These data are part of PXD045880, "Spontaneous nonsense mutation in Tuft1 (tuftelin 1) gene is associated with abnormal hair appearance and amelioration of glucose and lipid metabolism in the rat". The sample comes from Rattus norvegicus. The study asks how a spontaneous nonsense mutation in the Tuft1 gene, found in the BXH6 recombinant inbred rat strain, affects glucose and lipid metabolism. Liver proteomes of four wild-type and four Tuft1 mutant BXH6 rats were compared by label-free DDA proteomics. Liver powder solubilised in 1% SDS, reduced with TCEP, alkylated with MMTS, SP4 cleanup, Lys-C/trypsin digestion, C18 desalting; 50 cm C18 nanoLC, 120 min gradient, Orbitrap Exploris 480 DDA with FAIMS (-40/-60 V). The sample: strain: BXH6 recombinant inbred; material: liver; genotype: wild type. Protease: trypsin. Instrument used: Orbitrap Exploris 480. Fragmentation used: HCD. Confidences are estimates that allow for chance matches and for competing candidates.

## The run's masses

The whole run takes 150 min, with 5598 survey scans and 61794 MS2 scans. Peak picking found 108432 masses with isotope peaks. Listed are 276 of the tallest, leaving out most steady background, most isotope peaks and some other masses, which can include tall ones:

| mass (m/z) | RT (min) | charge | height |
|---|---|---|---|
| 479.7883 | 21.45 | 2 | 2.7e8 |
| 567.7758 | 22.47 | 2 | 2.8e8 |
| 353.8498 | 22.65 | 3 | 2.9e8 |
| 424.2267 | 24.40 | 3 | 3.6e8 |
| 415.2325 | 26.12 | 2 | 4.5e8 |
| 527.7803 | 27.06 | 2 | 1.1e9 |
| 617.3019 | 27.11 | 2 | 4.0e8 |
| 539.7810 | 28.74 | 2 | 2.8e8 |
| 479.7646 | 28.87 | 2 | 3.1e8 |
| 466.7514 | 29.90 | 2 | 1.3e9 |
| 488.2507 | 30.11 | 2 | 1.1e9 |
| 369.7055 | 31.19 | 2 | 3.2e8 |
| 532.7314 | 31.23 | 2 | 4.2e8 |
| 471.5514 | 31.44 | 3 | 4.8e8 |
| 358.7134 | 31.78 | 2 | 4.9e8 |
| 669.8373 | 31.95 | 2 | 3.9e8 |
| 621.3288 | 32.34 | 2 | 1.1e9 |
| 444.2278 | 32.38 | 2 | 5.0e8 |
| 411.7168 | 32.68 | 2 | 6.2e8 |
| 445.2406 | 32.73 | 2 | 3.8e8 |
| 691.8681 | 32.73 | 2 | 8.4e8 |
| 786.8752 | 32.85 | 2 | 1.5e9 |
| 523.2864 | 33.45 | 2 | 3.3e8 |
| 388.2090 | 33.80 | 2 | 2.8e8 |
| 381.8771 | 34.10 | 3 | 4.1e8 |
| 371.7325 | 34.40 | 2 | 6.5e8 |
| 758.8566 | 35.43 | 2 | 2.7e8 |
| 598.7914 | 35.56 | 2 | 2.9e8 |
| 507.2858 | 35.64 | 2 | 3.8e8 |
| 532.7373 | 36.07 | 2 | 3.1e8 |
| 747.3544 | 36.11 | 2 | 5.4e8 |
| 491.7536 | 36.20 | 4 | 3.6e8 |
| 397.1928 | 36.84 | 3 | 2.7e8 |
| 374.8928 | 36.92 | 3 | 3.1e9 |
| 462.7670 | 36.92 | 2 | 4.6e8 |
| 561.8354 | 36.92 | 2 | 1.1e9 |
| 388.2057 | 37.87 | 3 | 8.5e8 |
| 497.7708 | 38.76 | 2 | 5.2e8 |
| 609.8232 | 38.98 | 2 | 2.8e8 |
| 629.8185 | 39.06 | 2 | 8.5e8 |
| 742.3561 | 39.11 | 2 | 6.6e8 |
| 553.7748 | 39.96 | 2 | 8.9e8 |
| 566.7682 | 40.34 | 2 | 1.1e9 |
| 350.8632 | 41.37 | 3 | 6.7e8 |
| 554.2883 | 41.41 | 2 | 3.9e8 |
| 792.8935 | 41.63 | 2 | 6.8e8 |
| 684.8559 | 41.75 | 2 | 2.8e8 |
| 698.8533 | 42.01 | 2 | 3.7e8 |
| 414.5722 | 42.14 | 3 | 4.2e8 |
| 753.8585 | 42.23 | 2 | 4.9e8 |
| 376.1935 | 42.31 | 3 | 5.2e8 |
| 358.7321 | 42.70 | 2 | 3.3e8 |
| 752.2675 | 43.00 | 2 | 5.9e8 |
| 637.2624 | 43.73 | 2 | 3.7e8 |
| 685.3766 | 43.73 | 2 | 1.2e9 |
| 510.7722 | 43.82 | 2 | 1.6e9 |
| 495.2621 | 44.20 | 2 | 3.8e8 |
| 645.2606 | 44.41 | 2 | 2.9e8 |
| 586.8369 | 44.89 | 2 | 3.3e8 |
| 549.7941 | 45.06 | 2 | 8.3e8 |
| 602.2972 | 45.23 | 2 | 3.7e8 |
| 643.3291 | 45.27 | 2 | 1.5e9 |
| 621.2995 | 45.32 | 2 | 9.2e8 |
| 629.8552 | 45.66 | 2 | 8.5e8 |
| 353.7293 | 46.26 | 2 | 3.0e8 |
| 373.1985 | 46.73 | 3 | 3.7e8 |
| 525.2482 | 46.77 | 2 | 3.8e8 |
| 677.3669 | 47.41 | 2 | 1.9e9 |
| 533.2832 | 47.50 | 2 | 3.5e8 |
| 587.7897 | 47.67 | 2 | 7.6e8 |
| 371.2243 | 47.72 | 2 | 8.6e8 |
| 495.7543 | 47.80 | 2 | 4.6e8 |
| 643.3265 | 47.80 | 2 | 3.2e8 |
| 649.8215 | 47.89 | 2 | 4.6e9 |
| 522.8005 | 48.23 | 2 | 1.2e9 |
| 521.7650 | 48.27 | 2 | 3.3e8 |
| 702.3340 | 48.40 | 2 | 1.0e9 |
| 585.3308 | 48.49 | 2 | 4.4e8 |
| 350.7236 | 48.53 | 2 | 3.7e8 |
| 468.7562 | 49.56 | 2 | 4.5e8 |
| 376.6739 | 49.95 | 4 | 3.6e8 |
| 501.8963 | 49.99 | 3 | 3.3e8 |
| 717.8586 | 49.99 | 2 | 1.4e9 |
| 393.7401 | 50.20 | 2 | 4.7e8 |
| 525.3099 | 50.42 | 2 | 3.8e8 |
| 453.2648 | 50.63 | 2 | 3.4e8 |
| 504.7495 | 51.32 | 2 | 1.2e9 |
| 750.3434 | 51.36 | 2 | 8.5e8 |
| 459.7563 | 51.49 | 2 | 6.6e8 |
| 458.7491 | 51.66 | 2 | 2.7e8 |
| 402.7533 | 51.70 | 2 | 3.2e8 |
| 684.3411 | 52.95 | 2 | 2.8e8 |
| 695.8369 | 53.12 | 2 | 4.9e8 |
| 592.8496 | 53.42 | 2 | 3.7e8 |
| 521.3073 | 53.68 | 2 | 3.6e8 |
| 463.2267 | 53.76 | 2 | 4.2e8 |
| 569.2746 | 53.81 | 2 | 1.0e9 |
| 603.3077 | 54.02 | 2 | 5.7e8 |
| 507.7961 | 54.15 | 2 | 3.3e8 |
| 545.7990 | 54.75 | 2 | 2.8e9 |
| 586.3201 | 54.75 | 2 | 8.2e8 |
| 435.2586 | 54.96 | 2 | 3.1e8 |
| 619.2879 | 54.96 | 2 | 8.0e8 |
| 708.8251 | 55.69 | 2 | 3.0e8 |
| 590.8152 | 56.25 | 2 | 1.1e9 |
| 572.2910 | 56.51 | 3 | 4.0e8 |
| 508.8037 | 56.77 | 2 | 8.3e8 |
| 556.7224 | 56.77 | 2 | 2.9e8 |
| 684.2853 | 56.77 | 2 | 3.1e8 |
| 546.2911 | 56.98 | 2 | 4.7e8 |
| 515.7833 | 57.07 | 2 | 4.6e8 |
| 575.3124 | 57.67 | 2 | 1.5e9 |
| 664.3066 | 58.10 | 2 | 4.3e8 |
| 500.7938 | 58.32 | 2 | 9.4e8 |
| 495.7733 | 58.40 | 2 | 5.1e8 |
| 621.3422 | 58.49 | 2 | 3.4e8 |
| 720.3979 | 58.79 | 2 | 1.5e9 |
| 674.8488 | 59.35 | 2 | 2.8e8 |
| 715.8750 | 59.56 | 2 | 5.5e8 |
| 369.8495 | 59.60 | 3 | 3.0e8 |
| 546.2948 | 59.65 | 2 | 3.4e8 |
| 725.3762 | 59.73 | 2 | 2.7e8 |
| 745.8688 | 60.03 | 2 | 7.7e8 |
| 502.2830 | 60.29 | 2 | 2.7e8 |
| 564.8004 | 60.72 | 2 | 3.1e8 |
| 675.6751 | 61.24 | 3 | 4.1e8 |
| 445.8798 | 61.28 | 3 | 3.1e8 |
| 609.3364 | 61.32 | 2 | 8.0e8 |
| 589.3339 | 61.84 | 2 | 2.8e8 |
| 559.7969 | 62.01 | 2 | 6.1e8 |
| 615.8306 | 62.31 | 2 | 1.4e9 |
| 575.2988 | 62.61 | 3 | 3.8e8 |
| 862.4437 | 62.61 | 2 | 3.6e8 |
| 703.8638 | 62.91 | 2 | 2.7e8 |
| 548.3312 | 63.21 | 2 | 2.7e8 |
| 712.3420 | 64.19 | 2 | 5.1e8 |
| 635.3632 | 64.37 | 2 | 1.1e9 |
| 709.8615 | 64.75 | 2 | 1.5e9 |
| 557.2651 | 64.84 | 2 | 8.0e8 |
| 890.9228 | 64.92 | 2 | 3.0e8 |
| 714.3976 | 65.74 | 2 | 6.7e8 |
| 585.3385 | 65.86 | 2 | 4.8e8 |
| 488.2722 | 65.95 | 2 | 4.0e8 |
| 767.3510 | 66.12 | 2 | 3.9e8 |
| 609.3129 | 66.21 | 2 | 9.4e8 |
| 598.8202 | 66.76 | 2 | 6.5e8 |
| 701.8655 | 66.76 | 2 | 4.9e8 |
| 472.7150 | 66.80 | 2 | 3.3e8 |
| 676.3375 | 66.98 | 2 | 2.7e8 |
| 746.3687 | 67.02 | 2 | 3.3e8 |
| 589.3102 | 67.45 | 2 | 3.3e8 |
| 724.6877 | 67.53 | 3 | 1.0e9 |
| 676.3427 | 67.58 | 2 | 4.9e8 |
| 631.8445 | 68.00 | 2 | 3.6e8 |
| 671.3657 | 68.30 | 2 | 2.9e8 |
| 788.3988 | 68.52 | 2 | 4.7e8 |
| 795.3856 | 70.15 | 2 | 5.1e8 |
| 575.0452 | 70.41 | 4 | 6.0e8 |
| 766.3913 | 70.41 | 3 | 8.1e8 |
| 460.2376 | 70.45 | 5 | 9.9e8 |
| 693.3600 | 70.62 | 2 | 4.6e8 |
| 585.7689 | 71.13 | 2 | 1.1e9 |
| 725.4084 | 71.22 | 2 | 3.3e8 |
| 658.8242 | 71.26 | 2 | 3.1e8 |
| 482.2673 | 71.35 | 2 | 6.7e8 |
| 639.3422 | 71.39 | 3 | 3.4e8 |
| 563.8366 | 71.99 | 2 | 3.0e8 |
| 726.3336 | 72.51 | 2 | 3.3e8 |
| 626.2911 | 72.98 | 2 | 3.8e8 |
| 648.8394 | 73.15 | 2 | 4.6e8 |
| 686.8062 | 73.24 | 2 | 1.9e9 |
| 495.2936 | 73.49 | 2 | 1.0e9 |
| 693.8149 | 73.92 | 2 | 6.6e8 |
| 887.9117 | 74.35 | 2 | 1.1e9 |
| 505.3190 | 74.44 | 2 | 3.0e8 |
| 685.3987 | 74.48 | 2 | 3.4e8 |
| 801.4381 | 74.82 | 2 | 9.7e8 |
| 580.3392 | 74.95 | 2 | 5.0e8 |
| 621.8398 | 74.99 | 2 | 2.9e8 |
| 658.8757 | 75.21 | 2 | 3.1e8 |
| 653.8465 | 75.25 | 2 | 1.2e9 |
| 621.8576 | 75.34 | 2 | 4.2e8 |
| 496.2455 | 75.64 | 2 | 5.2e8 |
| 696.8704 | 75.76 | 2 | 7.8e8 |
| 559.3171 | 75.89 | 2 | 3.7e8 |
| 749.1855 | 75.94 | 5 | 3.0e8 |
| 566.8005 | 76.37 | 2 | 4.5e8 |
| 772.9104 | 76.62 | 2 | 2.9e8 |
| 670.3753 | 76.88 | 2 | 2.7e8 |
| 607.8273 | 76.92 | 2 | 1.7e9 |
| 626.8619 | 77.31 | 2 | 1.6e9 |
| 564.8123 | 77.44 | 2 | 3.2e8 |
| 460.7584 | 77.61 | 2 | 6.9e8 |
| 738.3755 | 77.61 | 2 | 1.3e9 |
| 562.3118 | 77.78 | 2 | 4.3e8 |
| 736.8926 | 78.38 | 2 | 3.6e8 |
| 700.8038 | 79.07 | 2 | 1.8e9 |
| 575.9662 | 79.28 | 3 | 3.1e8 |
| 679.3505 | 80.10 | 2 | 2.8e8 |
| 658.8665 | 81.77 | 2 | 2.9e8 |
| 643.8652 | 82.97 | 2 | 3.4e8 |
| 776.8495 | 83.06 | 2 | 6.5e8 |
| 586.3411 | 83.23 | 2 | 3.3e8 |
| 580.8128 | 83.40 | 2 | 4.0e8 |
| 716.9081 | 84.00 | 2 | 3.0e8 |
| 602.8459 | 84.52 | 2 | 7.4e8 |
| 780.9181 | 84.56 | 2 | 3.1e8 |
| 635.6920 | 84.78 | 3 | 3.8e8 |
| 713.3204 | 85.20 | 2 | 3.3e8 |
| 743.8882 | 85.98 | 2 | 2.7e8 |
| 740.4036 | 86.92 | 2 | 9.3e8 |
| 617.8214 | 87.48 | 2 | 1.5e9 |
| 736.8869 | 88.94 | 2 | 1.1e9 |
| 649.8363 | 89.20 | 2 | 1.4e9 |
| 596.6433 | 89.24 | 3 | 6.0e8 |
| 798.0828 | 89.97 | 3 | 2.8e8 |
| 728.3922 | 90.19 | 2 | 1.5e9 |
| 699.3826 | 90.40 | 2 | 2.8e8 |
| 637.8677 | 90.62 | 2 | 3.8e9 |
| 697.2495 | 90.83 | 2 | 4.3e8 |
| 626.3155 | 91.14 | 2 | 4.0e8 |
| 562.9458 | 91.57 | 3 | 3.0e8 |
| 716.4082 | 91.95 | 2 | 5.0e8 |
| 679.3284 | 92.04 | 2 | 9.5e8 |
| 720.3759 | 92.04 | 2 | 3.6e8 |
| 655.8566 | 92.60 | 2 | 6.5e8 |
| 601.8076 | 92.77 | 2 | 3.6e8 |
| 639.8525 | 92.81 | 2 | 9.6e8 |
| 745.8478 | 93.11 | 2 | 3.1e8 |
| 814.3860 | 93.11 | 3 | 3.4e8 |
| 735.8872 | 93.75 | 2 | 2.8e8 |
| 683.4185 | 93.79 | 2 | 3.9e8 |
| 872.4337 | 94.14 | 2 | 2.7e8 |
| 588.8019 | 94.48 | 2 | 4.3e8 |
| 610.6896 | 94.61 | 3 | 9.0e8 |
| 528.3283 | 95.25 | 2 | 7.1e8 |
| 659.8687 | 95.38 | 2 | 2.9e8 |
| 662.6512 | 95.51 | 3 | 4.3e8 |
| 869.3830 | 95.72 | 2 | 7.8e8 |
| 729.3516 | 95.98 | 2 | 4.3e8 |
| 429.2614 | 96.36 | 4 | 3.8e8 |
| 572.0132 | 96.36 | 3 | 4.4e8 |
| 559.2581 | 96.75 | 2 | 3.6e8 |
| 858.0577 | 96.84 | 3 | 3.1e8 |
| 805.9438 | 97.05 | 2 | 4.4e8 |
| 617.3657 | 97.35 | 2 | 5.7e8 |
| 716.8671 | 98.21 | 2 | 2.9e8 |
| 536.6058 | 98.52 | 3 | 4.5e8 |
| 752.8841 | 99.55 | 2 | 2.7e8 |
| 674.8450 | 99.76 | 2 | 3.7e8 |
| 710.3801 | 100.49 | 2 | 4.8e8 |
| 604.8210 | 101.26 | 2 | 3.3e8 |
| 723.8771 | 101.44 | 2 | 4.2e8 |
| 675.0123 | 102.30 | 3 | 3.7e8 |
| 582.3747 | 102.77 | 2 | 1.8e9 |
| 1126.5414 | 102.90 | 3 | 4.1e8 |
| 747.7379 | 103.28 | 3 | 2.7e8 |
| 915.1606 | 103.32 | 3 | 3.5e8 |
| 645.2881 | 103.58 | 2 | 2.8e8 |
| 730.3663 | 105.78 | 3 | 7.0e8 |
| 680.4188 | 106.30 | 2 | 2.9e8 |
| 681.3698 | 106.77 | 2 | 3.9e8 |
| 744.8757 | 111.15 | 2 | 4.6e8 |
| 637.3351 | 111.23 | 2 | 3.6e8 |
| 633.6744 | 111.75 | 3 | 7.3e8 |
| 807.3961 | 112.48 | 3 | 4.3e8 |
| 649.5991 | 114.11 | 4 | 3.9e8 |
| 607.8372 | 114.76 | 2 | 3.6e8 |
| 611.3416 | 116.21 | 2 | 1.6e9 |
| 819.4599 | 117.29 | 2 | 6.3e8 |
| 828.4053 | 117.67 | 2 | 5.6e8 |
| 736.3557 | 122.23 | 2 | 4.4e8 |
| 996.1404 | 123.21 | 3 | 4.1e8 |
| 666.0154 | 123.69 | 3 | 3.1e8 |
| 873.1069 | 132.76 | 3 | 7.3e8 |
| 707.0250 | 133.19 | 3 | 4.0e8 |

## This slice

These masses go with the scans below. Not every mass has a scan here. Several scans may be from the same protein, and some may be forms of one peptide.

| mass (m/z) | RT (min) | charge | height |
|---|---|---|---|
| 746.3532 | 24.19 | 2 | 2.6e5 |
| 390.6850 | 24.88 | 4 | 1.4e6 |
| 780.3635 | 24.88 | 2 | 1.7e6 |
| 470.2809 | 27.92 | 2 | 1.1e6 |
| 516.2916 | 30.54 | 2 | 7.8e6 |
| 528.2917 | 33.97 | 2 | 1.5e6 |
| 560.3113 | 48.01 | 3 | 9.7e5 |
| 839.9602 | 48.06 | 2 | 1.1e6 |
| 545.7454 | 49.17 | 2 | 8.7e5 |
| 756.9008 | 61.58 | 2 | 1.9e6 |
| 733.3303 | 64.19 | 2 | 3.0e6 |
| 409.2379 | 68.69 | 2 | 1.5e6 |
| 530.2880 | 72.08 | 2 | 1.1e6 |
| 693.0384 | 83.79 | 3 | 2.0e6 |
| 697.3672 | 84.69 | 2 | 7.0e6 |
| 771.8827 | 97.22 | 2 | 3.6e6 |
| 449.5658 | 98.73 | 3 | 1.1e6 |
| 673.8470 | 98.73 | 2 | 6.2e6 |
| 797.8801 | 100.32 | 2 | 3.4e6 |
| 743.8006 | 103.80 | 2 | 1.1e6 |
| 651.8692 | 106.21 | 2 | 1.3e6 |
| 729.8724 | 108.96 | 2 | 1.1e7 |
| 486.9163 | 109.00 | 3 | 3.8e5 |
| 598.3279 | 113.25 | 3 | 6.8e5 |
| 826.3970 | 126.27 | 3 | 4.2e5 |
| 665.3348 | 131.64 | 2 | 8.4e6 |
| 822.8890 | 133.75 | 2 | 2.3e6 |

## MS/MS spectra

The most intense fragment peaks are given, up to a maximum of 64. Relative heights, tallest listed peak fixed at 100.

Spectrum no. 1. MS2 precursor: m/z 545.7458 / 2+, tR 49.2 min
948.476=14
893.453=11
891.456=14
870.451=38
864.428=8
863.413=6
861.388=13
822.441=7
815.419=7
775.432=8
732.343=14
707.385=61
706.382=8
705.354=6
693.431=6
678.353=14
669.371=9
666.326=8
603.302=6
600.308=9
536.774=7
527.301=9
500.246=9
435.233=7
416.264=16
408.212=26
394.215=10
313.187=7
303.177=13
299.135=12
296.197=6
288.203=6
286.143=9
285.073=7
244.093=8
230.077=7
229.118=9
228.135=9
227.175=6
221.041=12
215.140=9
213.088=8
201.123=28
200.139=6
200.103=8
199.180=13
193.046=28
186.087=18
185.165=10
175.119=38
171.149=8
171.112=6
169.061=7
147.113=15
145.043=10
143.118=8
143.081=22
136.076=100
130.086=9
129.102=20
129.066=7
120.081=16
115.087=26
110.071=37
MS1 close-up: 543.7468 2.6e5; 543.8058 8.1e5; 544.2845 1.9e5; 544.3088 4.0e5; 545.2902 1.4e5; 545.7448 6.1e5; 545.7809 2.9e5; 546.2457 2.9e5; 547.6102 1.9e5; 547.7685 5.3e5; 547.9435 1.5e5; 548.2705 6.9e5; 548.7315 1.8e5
Best hit: AC[+45.9877]YYQIQR
Match probability: 99%
Peak annotations: 136.08 = imm. Y, 175.12 = y1, 193.05 = a2, 221.04 = b2, 303.18 = y2, 416.26 = y3, 527.30 = y4-NH3, 707.39 = y5, 870.45 = y6

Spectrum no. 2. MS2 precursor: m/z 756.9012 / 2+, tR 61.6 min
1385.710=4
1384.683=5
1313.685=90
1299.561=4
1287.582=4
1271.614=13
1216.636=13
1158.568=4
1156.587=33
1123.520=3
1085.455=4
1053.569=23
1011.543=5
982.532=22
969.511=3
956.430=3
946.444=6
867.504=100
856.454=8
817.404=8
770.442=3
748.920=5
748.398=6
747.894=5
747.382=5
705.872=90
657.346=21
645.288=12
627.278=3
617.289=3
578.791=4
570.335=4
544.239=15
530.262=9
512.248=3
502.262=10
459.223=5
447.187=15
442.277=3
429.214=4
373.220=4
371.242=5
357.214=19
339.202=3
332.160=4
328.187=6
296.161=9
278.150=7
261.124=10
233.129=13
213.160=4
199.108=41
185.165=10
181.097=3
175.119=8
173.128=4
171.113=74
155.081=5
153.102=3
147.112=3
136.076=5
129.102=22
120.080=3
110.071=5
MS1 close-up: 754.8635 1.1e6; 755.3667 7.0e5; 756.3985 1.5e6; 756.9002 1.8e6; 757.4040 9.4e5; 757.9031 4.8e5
Best hit: KLDPLESLDEPTR
Match probability: 99%
Peak annotations: 175.12 = y1, 339.20 = b3-H2O, 357.21 = b3, 373.22 = y3, 502.26 = y4, 578.79 = y10(2+), 617.29 = y5, 747.89 = parent-H2O(2+), 748.40 = parent-H2O(2+) M+1, 817.40 = y7, 946.44 = y8, 1011.54 = b9, 1156.59 = y10, 1271.61 = y11, 1384.68 = y12
Apparently also in the isolation window: TPPYADPSLQAPVR (2+, m/z 756.40): 199.11 = b2, 296.16 = b3, 371.24 = y3, 442.28 = y4, 459.22 = b4, 530.26 = b5, 570.34 = y5, 645.29 = b6, 867.50 = y8, 982.53 = y9, 1053.57 = y10, 1216.64 = y11, 1313.69 = y12

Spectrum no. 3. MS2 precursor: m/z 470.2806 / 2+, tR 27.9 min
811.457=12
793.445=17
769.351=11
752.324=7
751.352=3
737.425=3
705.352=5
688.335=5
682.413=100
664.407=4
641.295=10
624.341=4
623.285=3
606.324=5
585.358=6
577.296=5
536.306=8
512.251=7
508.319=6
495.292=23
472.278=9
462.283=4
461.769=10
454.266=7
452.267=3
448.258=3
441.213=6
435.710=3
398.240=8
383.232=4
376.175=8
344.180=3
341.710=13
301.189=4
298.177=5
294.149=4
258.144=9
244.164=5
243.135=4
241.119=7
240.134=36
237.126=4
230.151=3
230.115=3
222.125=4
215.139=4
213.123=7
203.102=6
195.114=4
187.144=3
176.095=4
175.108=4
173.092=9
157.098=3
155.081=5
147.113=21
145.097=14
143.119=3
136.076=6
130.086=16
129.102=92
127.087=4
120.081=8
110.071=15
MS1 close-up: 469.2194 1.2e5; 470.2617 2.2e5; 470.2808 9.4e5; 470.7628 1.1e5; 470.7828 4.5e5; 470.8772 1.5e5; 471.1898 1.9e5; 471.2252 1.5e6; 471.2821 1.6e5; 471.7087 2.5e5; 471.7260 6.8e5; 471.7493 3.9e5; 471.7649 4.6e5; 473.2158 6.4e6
Best hit: KEPVLPEK
Match probability: 75%
Not ruled out: something unlisted (25%)
Peak annotations: 129.10 = y1-H2O, 130.09 = y1-NH3, 147.11 = y1, 230.15 = a2, 240.13 = b2-H2O, 241.12 = b2-NH3, 258.14 = b2, 341.71 = y6(2+), 454.27 = b4, 461.77 = parent-NH3(2+), 536.31 = internal PVLPE, 585.36 = y5, 664.41 = b6, 682.41 = y6, 793.45 = b7, 811.46 = y7

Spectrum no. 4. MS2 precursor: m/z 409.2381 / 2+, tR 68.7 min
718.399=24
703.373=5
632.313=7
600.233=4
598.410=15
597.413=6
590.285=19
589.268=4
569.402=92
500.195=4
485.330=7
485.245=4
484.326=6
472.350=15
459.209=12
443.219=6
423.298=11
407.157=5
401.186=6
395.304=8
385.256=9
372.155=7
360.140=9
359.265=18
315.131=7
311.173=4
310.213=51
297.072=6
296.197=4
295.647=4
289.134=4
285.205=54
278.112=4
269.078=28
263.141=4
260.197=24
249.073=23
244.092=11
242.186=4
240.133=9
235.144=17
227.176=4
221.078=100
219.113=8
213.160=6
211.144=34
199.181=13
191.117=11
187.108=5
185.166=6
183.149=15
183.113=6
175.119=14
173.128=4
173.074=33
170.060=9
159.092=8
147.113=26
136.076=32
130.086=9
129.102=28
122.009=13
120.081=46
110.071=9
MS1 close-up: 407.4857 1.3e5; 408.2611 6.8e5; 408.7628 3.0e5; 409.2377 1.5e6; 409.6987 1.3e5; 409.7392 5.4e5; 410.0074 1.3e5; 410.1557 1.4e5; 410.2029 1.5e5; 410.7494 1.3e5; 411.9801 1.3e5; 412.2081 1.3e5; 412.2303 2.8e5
Best hit: VC[+45.9877]PLVIK
Match probability: 99%
Peak annotations: 129.10 = y1-H2O, 130.09 = y1-NH3, 147.11 = y1, 221.08 = a2, 242.19 = y2-H2O, 249.07 = b2, 260.20 = y2, 285.21 = y5(2+), 310.21 = internal PLV, 359.27 = y3, 360.14 = internal C[+45.9877]PL, 423.30 = internal PLVI, 459.21 = b4, 472.35 = y4, 569.40 = y5, 718.40 = y6

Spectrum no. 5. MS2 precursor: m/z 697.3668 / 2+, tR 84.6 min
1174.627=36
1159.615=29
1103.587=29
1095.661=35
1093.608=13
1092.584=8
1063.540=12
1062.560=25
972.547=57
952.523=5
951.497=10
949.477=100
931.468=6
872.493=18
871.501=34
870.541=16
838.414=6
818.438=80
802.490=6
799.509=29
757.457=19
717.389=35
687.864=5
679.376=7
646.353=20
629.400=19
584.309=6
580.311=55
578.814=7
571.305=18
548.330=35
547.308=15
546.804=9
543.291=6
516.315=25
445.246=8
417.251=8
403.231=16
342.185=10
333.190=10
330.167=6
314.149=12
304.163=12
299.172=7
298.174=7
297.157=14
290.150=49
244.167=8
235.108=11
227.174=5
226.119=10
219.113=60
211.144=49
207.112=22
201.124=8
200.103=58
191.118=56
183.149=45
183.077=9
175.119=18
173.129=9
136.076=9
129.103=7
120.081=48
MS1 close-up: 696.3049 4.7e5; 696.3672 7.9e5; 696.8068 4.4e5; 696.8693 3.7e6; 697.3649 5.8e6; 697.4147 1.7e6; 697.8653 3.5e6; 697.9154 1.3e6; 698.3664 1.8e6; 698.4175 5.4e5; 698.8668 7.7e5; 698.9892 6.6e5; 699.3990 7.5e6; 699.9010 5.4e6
Best hit: FSPLMTAEALGTR
Match probability: 99%
Peak annotations: 120.08 = imm. F, 175.12 = y1, 207.11 = a2, 235.11 = b2, 298.17 = internal SPL, 304.16 = a3, 314.15 = b3-H2O, 333.19 = y3, 342.19 = internal PLM, 417.25 = a4, 445.25 = b4, 571.31 = y11-H2O(2+), 580.31 = y11(2+), 646.35 = y6, 717.39 = y7, 818.44 = y8, 931.47 = y9-H2O, 949.48 = y9, 1062.56 = y10, 1159.62 = y11
Apparently also in the isolation window: AFAMTNQILVER (2+, m/z 696.87): 219.11 = b2, 290.15 = b3, 403.23 = y3, 516.32 = y4, 629.40 = y5, 757.46 = y6, 871.50 = y7, 972.55 = y8, 1103.59 = y9, 1174.63 = y10

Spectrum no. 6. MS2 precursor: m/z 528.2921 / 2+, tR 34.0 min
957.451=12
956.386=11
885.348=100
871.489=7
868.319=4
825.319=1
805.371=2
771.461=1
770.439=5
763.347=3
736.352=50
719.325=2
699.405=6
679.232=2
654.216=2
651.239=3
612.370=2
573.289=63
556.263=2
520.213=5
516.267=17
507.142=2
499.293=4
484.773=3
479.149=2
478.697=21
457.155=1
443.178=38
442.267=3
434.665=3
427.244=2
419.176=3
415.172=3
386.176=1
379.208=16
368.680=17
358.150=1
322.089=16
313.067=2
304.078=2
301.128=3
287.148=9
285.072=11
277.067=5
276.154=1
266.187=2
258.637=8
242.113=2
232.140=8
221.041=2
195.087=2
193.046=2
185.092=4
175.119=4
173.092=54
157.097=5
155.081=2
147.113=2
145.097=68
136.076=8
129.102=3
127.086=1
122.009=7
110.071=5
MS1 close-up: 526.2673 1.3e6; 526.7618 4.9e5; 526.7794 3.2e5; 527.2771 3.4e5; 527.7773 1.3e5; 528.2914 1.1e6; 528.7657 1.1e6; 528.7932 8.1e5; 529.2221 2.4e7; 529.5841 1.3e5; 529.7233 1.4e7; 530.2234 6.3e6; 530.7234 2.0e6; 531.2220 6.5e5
Best hit: SPTASLGPPTK
Match probability: 90%
Peak annotations: 129.10 = y1-H2O, 147.11 = y1, 157.10 = a2, 185.09 = b2, 427.24 = y9-H2O(2+), 442.27 = y4, 484.77 = y10(2+), 612.37 = y6, 699.41 = y7, 770.44 = y8, 871.49 = y9
Apparently also in the isolation window: TAC[+45.9877]YGHFGR (2+, m/z 529.22): 173.09 = b2, 175.12 = y1, 232.14 = y2, 322.09 = b3, 379.21 = y3, 516.27 = y4, 573.29 = y5, 679.23 = b6, 736.35 = y6, 885.35 = y7, 956.39 = y8

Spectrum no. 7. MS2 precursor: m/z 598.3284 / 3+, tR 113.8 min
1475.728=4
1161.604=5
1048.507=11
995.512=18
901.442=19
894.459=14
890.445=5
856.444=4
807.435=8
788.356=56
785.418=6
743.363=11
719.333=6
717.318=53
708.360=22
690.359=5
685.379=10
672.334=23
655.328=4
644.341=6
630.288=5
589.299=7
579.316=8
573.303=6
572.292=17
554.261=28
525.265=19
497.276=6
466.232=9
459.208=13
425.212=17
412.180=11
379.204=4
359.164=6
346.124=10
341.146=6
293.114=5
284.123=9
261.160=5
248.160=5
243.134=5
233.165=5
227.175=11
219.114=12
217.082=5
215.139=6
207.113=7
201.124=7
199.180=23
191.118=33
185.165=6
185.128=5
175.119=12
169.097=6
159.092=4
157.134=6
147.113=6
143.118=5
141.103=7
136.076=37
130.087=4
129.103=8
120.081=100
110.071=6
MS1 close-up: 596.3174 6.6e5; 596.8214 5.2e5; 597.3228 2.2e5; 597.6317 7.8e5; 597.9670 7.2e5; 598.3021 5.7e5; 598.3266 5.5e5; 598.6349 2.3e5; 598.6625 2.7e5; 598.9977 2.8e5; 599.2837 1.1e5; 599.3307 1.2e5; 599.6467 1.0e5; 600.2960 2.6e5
Best hit: IISEEIITSVELSMTK
Match probability: 99%
Peak annotations: 129.10 = y1-H2O, 130.09 = y1-NH3, 147.11 = y1, 199.18 = a2, 227.18 = b2, 248.16 = y2, 346.12 = internal SEE, 379.20 = y3, 459.21 = internal ISEE, 466.23 = y4, 572.29 = b5, 579.32 = y5, 685.38 = b6, 690.36 = y6-H2O, 708.36 = y6, 807.44 = y7, 894.46 = y8, 995.51 = y9

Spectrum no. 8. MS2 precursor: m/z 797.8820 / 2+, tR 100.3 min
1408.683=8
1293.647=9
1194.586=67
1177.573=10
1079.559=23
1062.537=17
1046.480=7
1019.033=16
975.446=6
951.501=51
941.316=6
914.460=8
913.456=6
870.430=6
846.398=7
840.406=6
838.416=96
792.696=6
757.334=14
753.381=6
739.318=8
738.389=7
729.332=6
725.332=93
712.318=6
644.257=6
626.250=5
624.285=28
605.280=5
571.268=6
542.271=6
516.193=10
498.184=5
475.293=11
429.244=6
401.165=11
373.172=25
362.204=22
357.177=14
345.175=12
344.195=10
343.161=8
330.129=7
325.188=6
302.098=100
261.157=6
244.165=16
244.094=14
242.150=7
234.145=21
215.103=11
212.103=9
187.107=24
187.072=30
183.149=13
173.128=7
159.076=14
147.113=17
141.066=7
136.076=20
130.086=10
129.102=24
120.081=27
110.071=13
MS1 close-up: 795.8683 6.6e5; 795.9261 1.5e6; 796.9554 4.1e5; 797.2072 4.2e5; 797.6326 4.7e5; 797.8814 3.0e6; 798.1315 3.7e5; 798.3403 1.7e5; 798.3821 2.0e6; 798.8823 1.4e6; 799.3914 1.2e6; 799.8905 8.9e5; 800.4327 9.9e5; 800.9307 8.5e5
Best hit: GEDVDQLITC[+45.9877]IQSK
Match probability: 99%
Peak annotations: 129.10 = y1-H2O, 130.09 = y1-NH3, 147.11 = y1, 159.08 = a2, 187.07 = b2, 187.11 = internal DV-CO, 215.10 = internal DV, 234.15 = y2, 242.15 = internal QL, 244.09 = internal DQ, 302.10 = b3, 330.13 = internal DVD, 343.16 = internal VDQ, 344.20 = y3-H2O, 345.18 = y3-NH3, 357.18 = internal DQL, 362.20 = y3, 373.17 = a4, 401.17 = b4, 498.18 = b5-H2O, 516.19 = b5, 624.29 = y5, 644.26 = b6, 725.33 = y6, 757.33 = b7, 838.42 = y7, 951.50 = y8, 1062.54 = y9-NH3, 1079.56 = y9, 1194.59 = y10, 1293.65 = y11, 1408.68 = y12

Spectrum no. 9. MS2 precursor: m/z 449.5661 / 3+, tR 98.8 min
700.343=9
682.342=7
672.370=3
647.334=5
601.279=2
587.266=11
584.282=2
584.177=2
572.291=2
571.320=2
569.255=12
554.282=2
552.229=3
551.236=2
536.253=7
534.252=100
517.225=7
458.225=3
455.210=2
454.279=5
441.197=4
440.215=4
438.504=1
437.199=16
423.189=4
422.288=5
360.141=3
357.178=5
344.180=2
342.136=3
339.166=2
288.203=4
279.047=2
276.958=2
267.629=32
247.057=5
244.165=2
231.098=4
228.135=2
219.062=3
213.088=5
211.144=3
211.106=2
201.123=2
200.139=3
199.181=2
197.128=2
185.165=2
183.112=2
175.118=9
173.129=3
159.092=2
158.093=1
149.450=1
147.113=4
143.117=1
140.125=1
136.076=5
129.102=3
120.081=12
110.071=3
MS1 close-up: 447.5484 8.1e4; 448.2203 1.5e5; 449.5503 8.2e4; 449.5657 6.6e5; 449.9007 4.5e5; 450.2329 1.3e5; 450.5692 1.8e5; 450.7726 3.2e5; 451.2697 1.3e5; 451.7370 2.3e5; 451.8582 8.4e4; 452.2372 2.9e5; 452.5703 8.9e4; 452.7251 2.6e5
Best hit: QVETELLPC[+45.9877]LR
Match probability: 99%
Peak annotations: 158.09 = y1-NH3, 175.12 = y1, 200.14 = a2, 211.11 = b2-NH3, 211.14 = internal LP, 213.09 = internal ET-H2O, 219.06 = internal PC[+45.9877]-CO, 228.14 = b2, 231.10 = internal ET, 247.06 = internal PC[+45.9877], 267.63 = y4(2+), 288.20 = y2, 339.17 = b3-H2O, 344.18 = internal TEL, 357.18 = b3, 360.14 = internal ETE, 437.20 = y3, 440.22 = b4-H2O, 441.20 = b4-NH3, 458.23 = b4, 517.23 = y4-NH3, 534.25 = y4, 569.26 = b5-H2O, 587.27 = b5, 647.33 = y5, 682.34 = b6-H2O, 700.34 = b6

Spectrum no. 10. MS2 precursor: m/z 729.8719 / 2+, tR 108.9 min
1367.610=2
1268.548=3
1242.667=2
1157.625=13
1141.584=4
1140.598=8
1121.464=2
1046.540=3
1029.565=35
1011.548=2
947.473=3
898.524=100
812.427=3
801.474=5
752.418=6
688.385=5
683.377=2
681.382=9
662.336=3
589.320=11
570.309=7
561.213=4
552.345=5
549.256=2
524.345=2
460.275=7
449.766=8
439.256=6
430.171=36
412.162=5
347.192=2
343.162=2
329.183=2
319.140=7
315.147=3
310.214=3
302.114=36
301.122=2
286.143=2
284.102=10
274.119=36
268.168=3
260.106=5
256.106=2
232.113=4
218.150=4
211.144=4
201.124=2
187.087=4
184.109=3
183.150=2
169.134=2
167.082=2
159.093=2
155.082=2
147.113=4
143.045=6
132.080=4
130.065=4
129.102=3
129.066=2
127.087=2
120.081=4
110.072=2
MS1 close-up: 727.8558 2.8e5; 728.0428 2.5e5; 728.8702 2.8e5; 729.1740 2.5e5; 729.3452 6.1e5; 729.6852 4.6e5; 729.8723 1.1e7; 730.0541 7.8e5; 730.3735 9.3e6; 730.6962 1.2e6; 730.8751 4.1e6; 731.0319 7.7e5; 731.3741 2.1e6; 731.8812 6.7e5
Best hit: DWQMPLVELEAK
Match probability: 99%
Peak annotations: 129.10 = y1-H2O, 147.11 = y1, 159.09 = imm. W, 183.15 = internal PL-CO, 201.12 = y2-NH3, 211.14 = internal PL, 218.15 = y2, 232.11 = internal QM-CO, 260.11 = internal QM, 274.12 = a2, 284.10 = b2-H2O, 302.11 = b2, 310.21 = internal PLV, 315.15 = internal WQ, 329.18 = y3-H2O, 347.19 = y3, 412.16 = b3-H2O, 430.17 = b3, 439.26 = internal PLVE, 449.77 = y8(2+), 460.28 = y4, 561.21 = b4, 570.31 = y10-H2O(2+), 589.32 = y5, 681.38 = internal PLVELE, 688.39 = y6, 801.47 = y7, 898.52 = y8, 1011.55 = y9-H2O, 1029.57 = y9, 1140.60 = y10-NH3, 1157.63 = y10

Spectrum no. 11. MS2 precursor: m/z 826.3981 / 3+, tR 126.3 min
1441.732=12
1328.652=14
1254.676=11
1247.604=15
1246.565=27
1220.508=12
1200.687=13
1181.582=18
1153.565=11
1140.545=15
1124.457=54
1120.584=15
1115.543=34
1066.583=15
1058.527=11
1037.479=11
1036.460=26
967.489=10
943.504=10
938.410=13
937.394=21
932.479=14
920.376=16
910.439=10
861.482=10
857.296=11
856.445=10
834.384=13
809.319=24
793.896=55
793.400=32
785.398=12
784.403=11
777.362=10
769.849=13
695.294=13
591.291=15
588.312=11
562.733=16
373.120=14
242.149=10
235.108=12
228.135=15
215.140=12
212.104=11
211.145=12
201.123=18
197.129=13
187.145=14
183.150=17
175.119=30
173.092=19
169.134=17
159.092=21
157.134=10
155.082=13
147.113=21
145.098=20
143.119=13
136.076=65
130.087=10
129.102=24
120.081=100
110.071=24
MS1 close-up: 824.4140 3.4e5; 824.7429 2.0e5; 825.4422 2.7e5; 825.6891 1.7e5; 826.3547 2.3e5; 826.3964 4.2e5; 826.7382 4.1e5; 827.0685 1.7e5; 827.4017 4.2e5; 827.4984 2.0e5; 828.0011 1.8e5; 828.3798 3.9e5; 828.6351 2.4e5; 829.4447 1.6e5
Best hit: TADQTSLHLVDFLVQNC[+45.9877]GNLDK
Match probability: 90%
Peak annotations: 110.07 = imm. H, 120.08 = imm. F, 129.10 = y1-H2O, 130.09 = y1-NH3, 145.10 = a2, 147.11 = y1, 155.08 = b2-H2O, 173.09 = b2, 591.29 = b11(2+), 695.29 = y6, 809.32 = y7, 920.38 = y8-NH3, 937.39 = y8, 967.49 = b9, 1036.46 = y9, 1181.58 = b11, 1328.65 = b12, 1441.73 = b13

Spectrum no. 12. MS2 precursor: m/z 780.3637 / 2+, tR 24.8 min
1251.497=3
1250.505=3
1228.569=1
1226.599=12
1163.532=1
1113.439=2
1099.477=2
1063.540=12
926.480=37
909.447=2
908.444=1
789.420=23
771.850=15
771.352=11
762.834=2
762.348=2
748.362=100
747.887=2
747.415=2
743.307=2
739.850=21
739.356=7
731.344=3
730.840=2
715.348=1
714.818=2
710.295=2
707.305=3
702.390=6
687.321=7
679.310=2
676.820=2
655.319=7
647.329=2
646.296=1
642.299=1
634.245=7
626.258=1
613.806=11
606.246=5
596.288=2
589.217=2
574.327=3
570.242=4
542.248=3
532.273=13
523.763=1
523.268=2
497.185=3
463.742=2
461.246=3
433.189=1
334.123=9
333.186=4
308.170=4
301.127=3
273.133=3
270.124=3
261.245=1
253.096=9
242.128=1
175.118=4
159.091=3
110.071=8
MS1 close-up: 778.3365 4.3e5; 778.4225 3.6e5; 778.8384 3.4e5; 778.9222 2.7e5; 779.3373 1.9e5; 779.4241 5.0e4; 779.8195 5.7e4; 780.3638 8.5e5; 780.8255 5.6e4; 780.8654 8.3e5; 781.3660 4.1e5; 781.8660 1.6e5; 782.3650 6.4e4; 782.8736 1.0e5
Best hit: WM[+15.9949]YHHSQLQGTR
Match probability: 99%
Peak annotations: 110.07 = imm. H, 159.09 = imm. W, 175.12 = y1, 270.12 = b2-CH4SO, 273.13 = internal YH-CO, 301.13 = internal YH, 333.19 = y3, 334.12 = b2, 433.19 = b3-CH4SO, 461.25 = y4, 463.74 = y8(2+), 497.19 = b3, 523.27 = y9-H2O(2+), 523.76 = y9-NH3(2+), 532.27 = y9(2+), 570.24 = b4-CH4SO, 574.33 = y5, 606.25 = a4, 613.81 = y10(2+), 634.25 = b4, 655.32 = y11-CH4SO(2+), 687.32 = y11(2+), 702.39 = y6, 707.31 = b5-CH4SO, 748.36 = parent-CH4SO(2+), 771.35 = parent-H2O(2+), 771.85 = parent-NH3(2+), 789.42 = y7, 909.45 = y8-NH3, 926.48 = y8, 1063.54 = y9, 1099.48 = b8, 1163.53 = b9-CH4SO, 1226.60 = y10

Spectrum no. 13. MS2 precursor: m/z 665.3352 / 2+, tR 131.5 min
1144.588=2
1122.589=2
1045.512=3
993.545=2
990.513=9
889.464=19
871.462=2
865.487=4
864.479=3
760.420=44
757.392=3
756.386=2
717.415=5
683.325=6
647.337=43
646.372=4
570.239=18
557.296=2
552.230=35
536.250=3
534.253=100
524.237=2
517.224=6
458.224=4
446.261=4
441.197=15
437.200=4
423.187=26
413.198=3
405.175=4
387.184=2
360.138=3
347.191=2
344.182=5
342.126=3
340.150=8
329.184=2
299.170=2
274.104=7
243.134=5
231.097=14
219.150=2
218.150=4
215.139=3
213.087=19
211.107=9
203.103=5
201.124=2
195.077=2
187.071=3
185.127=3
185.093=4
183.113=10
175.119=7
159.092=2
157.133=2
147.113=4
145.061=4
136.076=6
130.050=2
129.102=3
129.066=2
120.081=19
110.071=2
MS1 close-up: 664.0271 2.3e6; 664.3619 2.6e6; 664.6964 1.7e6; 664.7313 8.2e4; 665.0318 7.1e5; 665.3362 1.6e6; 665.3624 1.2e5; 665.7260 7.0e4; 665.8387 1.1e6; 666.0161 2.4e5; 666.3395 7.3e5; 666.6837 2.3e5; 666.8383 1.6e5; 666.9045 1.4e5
Compared with scan 9, this peptide measures about 17.02 Da lighter. The peaks in common include that scan's y1, y3, y4 and y5. Shifted by that mass: scan 9's b2 to 211.11, b3 to 340.15, b4 to 441.20, b5 to 570.24, b6 to 683.33.
Best hit: [-17.0265]-QVETELLPC[+45.9877]LR
Match probability: 99%
Peak annotations: 175.12 = y1, 183.11 = a2, 203.10 = internal ET-CO, 211.11 = b2, 213.09 = internal ET-H2O, 215.14 = internal EL-CO, 231.10 = internal ET, 243.13 = internal EL, 340.15 = b3, 344.18 = internal TEL, 360.14 = internal ETE, 423.19 = b4-H2O, 437.20 = y3, 441.20 = b4, 517.22 = y4-NH3, 534.25 = y4, 552.23 = b5-H2O, 570.24 = b5, 647.34 = y5, 683.33 = b6, 760.42 = y6, 889.46 = y7, 990.51 = y8
Apparently also in the isolation window: SGELAVQALEQFATVVEAK (3+, m/z 664.03): 145.06 = b2, 147.11 = y1, 218.15 = y2, 274.10 = b3, 347.19 = y3, 387.18 = b4, 446.26 = y4, 458.22 = b5, 557.30 = b6, 717.42 = y7, 756.39 = b8, 864.48 = y8

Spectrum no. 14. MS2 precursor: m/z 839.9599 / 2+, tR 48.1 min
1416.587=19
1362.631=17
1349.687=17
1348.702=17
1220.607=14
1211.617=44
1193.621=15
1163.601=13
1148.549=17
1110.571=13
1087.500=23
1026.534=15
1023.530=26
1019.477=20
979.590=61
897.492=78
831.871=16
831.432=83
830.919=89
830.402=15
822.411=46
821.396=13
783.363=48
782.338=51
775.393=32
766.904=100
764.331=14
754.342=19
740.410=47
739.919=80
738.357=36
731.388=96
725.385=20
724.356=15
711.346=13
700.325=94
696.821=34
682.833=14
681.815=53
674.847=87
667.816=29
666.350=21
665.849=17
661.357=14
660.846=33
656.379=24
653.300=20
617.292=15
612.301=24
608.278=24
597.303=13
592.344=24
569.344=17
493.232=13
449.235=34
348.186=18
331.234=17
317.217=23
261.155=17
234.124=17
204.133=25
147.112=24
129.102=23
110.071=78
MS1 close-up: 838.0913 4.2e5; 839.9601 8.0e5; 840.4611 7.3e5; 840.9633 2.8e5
Best hit: AELRDDPIISTHLAK
Match probability: 99%
Peak annotations: 110.07 = imm. H, 129.10 = y1-H2O, 147.11 = y1, 331.23 = y3, 569.34 = y5, 597.30 = b11-H2O(2+), 656.38 = y6, 665.85 = b12-H2O(2+), 666.35 = b12-H2O(2+) M+1, 674.85 = b12(2+), 700.33 = b6, 731.39 = b13(2+), 739.92 = y13(2+), 766.90 = b14(2+), 831.43 = parent-NH3(2+), 979.59 = y9, 1023.53 = b9, 1110.57 = b10, 1193.62 = b11-H2O, 1211.62 = b11, 1348.70 = b12

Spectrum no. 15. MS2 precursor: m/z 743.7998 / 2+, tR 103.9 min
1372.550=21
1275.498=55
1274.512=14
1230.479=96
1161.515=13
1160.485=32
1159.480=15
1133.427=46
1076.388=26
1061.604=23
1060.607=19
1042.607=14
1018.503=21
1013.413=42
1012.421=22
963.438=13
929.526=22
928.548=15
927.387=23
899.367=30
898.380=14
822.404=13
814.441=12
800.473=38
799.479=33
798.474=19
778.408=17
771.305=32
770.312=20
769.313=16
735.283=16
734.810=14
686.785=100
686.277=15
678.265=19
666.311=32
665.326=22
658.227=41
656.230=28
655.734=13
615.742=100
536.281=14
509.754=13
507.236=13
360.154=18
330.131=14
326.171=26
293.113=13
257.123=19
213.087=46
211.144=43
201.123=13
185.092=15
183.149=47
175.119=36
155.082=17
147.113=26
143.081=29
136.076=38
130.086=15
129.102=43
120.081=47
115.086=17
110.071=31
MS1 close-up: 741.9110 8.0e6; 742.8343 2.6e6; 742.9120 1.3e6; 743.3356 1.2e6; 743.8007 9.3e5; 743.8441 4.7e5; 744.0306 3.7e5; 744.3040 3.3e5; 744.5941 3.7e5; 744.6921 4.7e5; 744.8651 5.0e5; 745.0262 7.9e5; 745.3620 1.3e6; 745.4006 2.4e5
Best hit: AANPGC[+45.9877]C[+45.9877]LEDFVR
Match probability: 99%
Peak annotations: 115.09 = a2, 120.08 = imm. F, 143.08 = b2, 175.12 = y1, 257.12 = b3, 536.28 = y4, 615.74 = y10(2+), 665.33 = y5, 735.28 = parent-NH3(2+), 778.41 = y6, 1076.39 = y8, 1133.43 = y9, 1230.48 = y10
Apparently also in the isolation window: LPDFNQIC[+45.9877]SNMR (2+, m/z 742.33): 211.14 = b2, 326.17 = b3, 507.24 = y4, 656.23 = y5, 769.31 = y6

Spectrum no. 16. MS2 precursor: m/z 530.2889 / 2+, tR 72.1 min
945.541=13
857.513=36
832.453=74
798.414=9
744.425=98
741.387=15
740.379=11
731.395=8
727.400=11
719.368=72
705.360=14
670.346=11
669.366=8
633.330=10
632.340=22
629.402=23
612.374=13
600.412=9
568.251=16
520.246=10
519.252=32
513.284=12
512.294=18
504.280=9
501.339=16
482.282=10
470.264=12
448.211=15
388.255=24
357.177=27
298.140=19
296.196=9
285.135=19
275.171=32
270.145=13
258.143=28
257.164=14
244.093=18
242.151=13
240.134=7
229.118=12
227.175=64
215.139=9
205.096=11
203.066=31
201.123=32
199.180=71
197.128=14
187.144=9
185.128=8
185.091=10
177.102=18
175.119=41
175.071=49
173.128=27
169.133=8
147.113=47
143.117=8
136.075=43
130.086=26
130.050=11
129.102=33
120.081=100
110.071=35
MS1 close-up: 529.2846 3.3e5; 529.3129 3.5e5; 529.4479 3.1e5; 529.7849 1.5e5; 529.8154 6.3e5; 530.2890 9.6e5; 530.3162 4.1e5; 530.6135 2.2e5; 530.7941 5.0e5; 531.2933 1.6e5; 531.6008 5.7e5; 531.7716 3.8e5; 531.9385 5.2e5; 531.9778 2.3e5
Best hit: DSLDQLLQK
Match probability: 99%
Peak annotations: 129.10 = y1-H2O, 130.09 = y1-NH3, 147.11 = y1, 175.07 = a2, 203.07 = b2, 258.14 = y2-NH3, 275.17 = y2, 298.14 = b3-H2O, 357.18 = internal LDQ, 388.26 = y3, 470.26 = internal LDQL, 501.34 = y4, 612.37 = y5-NH3, 629.40 = y5, 727.40 = y6-NH3, 744.43 = y6, 857.51 = y7

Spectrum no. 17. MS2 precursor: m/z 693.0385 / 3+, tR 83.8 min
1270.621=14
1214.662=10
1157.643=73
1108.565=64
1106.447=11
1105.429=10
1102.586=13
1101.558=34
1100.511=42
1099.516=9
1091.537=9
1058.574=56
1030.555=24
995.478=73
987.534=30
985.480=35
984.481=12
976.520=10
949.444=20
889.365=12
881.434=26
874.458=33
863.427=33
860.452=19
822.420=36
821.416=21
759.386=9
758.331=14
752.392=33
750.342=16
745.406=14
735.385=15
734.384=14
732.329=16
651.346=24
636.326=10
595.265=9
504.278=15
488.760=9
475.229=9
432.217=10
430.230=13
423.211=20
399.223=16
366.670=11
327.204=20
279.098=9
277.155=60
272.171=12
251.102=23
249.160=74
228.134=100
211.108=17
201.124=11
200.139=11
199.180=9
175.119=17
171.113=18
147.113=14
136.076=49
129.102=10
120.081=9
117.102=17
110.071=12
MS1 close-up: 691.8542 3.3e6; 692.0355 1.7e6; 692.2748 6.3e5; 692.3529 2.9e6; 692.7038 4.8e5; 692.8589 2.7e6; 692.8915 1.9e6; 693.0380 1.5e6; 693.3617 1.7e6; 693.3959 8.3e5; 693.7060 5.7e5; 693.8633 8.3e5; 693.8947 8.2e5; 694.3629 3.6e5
Best hit: HDDPALTLIAGLTSNKPADK
Match probability: 90%
Peak annotations: 110.07 = imm. H, 129.10 = y1-H2O, 147.11 = y1, 366.67 = b7-H2O(2+), 423.21 = b8-H2O(2+), 430.23 = y4, 432.22 = b8(2+), 488.76 = b9(2+), 732.33 = b7-H2O, 750.34 = b7, 860.45 = y8, 863.43 = b8, 976.52 = b9, 1030.56 = y10
Apparently also in the isolation window: LGLDYSYDLAPR (2+, m/z 691.85): 171.11 = b2, 175.12 = y1, 272.17 = y2, 399.22 = b4, 734.38 = y6, 821.42 = y7, 984.48 = y8

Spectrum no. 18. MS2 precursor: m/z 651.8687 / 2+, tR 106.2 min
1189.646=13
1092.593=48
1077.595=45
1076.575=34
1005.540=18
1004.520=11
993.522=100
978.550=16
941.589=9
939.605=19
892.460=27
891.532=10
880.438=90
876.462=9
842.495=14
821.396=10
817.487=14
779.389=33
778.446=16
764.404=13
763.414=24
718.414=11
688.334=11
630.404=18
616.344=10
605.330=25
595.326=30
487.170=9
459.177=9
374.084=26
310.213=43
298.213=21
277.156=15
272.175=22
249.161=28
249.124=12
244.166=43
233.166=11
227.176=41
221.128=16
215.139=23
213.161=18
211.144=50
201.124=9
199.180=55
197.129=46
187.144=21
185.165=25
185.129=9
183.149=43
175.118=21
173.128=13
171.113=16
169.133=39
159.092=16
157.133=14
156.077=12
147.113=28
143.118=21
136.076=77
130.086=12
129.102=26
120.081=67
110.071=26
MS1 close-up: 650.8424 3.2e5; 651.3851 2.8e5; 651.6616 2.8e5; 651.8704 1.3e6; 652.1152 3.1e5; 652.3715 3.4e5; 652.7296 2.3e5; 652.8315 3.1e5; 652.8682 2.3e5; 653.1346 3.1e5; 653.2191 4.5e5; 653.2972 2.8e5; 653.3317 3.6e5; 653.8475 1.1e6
Best hit: LPVLTC[+45.9877]TLQLR
Match probability: 99%
Peak annotations: 175.12 = y1, 183.15 = a2, 211.14 = b2, 310.21 = b3, 595.33 = y10(2+), 779.39 = y6, 880.44 = y7, 993.52 = y8, 1092.59 = y9, 1189.65 = y10

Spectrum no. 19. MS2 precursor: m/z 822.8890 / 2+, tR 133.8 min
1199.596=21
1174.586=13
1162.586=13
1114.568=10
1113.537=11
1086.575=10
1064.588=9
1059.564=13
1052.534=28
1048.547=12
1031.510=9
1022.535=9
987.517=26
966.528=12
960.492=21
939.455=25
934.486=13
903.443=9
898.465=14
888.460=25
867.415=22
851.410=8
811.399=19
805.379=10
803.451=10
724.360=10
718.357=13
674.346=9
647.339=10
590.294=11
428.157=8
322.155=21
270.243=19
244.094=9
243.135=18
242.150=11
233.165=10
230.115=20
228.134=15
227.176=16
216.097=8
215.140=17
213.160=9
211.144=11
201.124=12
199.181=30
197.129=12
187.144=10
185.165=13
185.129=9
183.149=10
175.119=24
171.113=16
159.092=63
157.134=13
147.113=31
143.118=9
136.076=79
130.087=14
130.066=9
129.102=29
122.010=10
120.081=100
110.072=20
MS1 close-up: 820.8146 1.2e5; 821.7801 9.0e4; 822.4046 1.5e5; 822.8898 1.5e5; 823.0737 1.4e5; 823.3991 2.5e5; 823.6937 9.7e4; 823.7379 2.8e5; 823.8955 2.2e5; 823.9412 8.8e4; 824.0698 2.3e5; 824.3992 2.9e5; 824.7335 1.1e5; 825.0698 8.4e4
Best hit: DGSWFIQSLC[+45.9877]AMLK
Match probability: 90%
Peak annotations: 120.08 = imm. F, 129.10 = y1-H2O, 130.09 = y1-NH3, 147.11 = y1, 159.09 = imm. W, 428.16 = b4-H2O, 724.36 = y6, 811.40 = y7, 939.46 = y8, 1052.53 = y9, 1199.60 = y10

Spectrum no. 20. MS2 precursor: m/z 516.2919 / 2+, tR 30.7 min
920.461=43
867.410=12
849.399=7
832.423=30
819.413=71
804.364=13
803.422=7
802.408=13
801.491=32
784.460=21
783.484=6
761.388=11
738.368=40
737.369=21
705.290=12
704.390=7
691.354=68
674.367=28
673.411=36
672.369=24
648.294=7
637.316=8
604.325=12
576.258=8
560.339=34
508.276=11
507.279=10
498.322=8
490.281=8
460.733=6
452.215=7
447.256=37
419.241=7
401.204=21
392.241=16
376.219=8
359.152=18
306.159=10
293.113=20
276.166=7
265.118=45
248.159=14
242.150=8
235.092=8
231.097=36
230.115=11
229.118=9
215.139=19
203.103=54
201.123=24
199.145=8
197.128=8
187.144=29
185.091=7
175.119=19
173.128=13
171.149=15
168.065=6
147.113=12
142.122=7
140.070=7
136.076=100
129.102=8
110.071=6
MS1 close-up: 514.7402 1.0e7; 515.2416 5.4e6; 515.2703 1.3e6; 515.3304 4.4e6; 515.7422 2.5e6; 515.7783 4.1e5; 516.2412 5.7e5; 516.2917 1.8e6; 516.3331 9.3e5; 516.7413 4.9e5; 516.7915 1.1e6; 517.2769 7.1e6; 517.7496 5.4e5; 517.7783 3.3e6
Best hit: TEQLIAQTK
Match probability: 99%
Peak annotations: 129.10 = y1-H2O, 147.11 = y1, 203.10 = a2, 231.10 = b2, 248.16 = y2, 359.15 = b3, 376.22 = y3, 392.24 = y7-H2O(2+), 447.26 = y4, 507.28 = parent-H2O(2+), 560.34 = y5, 784.46 = y7-NH3

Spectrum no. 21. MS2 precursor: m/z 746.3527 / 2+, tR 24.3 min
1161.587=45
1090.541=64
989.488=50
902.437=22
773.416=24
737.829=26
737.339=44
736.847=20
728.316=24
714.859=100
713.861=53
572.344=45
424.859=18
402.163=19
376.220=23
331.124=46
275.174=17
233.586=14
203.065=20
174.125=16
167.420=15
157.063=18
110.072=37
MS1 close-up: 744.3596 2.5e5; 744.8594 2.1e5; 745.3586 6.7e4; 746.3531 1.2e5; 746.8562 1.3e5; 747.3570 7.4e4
Best hit: SDQATSESNPVTQK
Match probability: 99%
Peak annotations: 203.07 = b2, 275.17 = y2, 331.12 = b3, 376.22 = y3, 402.16 = b4, 572.34 = y5, 737.34 = parent-H2O(2+), 737.83 = parent-NH3(2+), 773.42 = y7, 989.49 = y9, 1090.54 = y10, 1161.59 = y11

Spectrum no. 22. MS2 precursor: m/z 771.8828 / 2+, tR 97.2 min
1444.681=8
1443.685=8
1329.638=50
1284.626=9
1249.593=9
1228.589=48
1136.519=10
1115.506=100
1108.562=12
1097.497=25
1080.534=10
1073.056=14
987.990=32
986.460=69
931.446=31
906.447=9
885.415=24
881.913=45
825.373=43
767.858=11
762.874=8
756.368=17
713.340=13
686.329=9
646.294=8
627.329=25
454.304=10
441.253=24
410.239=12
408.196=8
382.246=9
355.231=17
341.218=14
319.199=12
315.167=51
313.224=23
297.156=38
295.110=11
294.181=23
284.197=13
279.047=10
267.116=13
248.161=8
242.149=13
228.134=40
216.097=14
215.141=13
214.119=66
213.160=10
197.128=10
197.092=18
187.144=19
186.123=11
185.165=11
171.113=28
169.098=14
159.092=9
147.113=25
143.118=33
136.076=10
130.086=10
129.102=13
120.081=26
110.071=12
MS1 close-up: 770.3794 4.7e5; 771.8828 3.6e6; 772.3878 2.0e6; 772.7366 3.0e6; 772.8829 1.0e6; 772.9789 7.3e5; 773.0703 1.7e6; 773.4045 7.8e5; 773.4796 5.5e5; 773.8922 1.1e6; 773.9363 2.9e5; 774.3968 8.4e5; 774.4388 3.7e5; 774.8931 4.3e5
Best hit: VNTLETEEWFFK
Match probability: 99%
Peak annotations: 120.08 = imm. F, 129.10 = y1-H2O, 130.09 = y1-NH3, 147.11 = y1, 159.09 = imm. W, 186.12 = a2, 187.14 = internal TL-CO, 197.09 = b2-NH3, 197.13 = internal TL-H2O, 214.12 = b2, 215.14 = internal TL, 216.10 = internal NT, 294.18 = y2, 297.16 = b3-H2O, 315.17 = b3, 410.24 = b4-H2O, 441.25 = y3, 627.33 = y4, 713.34 = y11-H2O(2+), 756.37 = y5, 762.87 = parent-H2O(2+), 885.42 = y6, 986.46 = y7, 1097.50 = y8-H2O, 1115.51 = y8, 1228.59 = y9, 1329.64 = y10, 1443.69 = y11, 1444.68 = y11 M+1

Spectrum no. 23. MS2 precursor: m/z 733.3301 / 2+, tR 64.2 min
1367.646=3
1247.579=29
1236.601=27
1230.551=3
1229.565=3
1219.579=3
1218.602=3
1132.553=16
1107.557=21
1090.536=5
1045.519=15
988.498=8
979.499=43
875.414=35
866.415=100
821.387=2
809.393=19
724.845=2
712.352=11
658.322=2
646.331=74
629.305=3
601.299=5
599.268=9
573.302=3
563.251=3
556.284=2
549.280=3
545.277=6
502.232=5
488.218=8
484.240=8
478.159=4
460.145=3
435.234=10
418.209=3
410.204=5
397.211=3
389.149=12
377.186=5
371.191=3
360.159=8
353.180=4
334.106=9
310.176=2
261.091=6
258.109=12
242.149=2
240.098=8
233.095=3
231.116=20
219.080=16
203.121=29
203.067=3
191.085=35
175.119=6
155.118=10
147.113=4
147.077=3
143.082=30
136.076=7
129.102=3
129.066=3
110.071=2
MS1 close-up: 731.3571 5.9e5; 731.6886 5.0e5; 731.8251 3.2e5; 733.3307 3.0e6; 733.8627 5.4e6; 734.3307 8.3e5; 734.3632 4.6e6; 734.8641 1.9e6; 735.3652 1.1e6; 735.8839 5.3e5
Best hit: SMDSGIYLDSSYK
Match probability: 99%
Peak annotations: 129.10 = y1-H2O, 136.08 = imm. Y, 147.11 = y1, 191.09 = a2, 219.08 = b2, 310.18 = y2, 334.11 = b3, 397.21 = y3, 460.15 = b5-H2O, 478.16 = b5, 484.24 = y4, 599.27 = y5, 712.35 = y6, 875.41 = y7, 988.50 = y8, 1045.52 = y9, 1132.55 = y10, 1229.57 = y11-H2O, 1230.55 = y11-NH3, 1247.58 = y11
Apparently also in the isolation window: VMEQLGYPNPYR (2+, m/z 733.86): 175.12 = y1, 231.12 = b2, 360.16 = b3, 435.23 = y3, 488.22 = b4, 549.28 = y4, 601.30 = b5, 646.33 = y5, 658.32 = b6, 809.39 = y6, 821.39 = b7, 866.42 = y7, 979.50 = y8, 1107.56 = y9, 1236.60 = y10, 1367.65 = y11

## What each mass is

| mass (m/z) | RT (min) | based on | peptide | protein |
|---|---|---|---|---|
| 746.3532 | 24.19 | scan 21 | SDQATSESNPVTQK | Zzef1 |
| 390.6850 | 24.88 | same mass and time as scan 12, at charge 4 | WM[+15.9949]YHHSQLQGTR | Akr7a2 |
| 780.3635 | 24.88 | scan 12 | WM[+15.9949]YHHSQLQGTR | Akr7a2 |
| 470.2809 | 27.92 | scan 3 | KEPVLPEK (uncertain) | - |
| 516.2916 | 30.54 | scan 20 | TEQLIAQTK | Nln |
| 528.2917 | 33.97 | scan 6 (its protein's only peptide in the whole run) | SPTASLGPPTK | Lcat (rests on one peptide) |
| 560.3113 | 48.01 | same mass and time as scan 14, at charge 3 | AELRDDPIISTHLAK | Psmd11 |
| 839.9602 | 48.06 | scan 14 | AELRDDPIISTHLAK | Psmd11 |
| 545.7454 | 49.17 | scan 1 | AC[+45.9877]YYQIQR | Als2 |
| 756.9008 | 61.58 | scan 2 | KLDPLESLDEPTR | Zzef1 |
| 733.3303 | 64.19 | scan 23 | SMDSGIYLDSSYK | Casp3 |
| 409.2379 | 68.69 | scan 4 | VC[+45.9877]PLVIK | Mon2 |
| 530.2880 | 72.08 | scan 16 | DSLDQLLQK | Zzef1 |
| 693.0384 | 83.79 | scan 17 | HDDPALTLIAGLTSNKPADK | Pdxdc1 |
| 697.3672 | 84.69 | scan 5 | FSPLMTAEALGTR | Pdxdc1 |
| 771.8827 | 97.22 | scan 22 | VNTLETEEWFFK | Lyn |
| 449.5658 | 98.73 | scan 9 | QVETELLPC[+45.9877]LR | Akr7a2 |
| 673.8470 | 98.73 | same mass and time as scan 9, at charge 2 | QVETELLPC[+45.9877]LR | Akr7a2 |
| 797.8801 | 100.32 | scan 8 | GEDVDQLITC[+45.9877]IQSK | Pdxdc1 |
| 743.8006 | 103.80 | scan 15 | AANPGC[+45.9877]C[+45.9877]LEDFVR | Rab3gap1 |
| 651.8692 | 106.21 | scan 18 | LPVLTC[+45.9877]TLQLR | Pdxdc1 |
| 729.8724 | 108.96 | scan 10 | DWQMPLVELEAK | Interferon-gamma-inducible GTPase Ifgga1 protein (Q4V797) |
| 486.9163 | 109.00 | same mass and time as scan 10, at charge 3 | DWQMPLVELEAK | Interferon-gamma-inducible GTPase Ifgga1 protein (Q4V797) |
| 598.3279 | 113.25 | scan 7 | IISEEIITSVELSMTK | Interferon-gamma-inducible GTPase Ifgga1 protein (Q4V797) |
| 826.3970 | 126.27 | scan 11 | TADQTSLHLVDFLVQNC[+45.9877]GNLDK | Asap1 |
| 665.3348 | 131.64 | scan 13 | [-17.0265]-QVETELLPC[+45.9877]LR | Akr7a2 |
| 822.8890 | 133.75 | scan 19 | DGSWFIQSLC[+45.9877]AMLK | Casp3 |

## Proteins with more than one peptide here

- Scans 2, 16 and 21: 3 peptides of Zinc finger ZZ-type and EF-hand domain containing 1 (Zzef1, D3ZG78). These scans cover residues 221-229, 2456-2468 and 2557-2570 of its 2965 residues.
- Scans 5, 8, 17 and 18: 4 peptides of Pyridoxal-dependent decarboxylase domain-containing protein 1 (Pdxdc1, A0A1W2Q6L1). These scans cover residues 353-372 and 496-533 of its 820 residues.
- Scans 7 and 10: 2 peptides of Interferon-gamma-inducible GTPase Ifgga1 protein (RGD1309362, Q4V797). These scans cover residues 32-47 and 332-343 of its 417 residues.
- Scans 9, 12 and 13: 2 peptides of Aflatoxin B1 aldehyde reductase member 2 (Akr7a2, Q8CG45). These scans cover residues 214-224 and 306-317 of its 367 residues.
- Scans 19 and 23: 2 peptides of Caspase-3 (Casp3, P55213). These scans cover residues 26-38 and 211-224 of its 277 residues.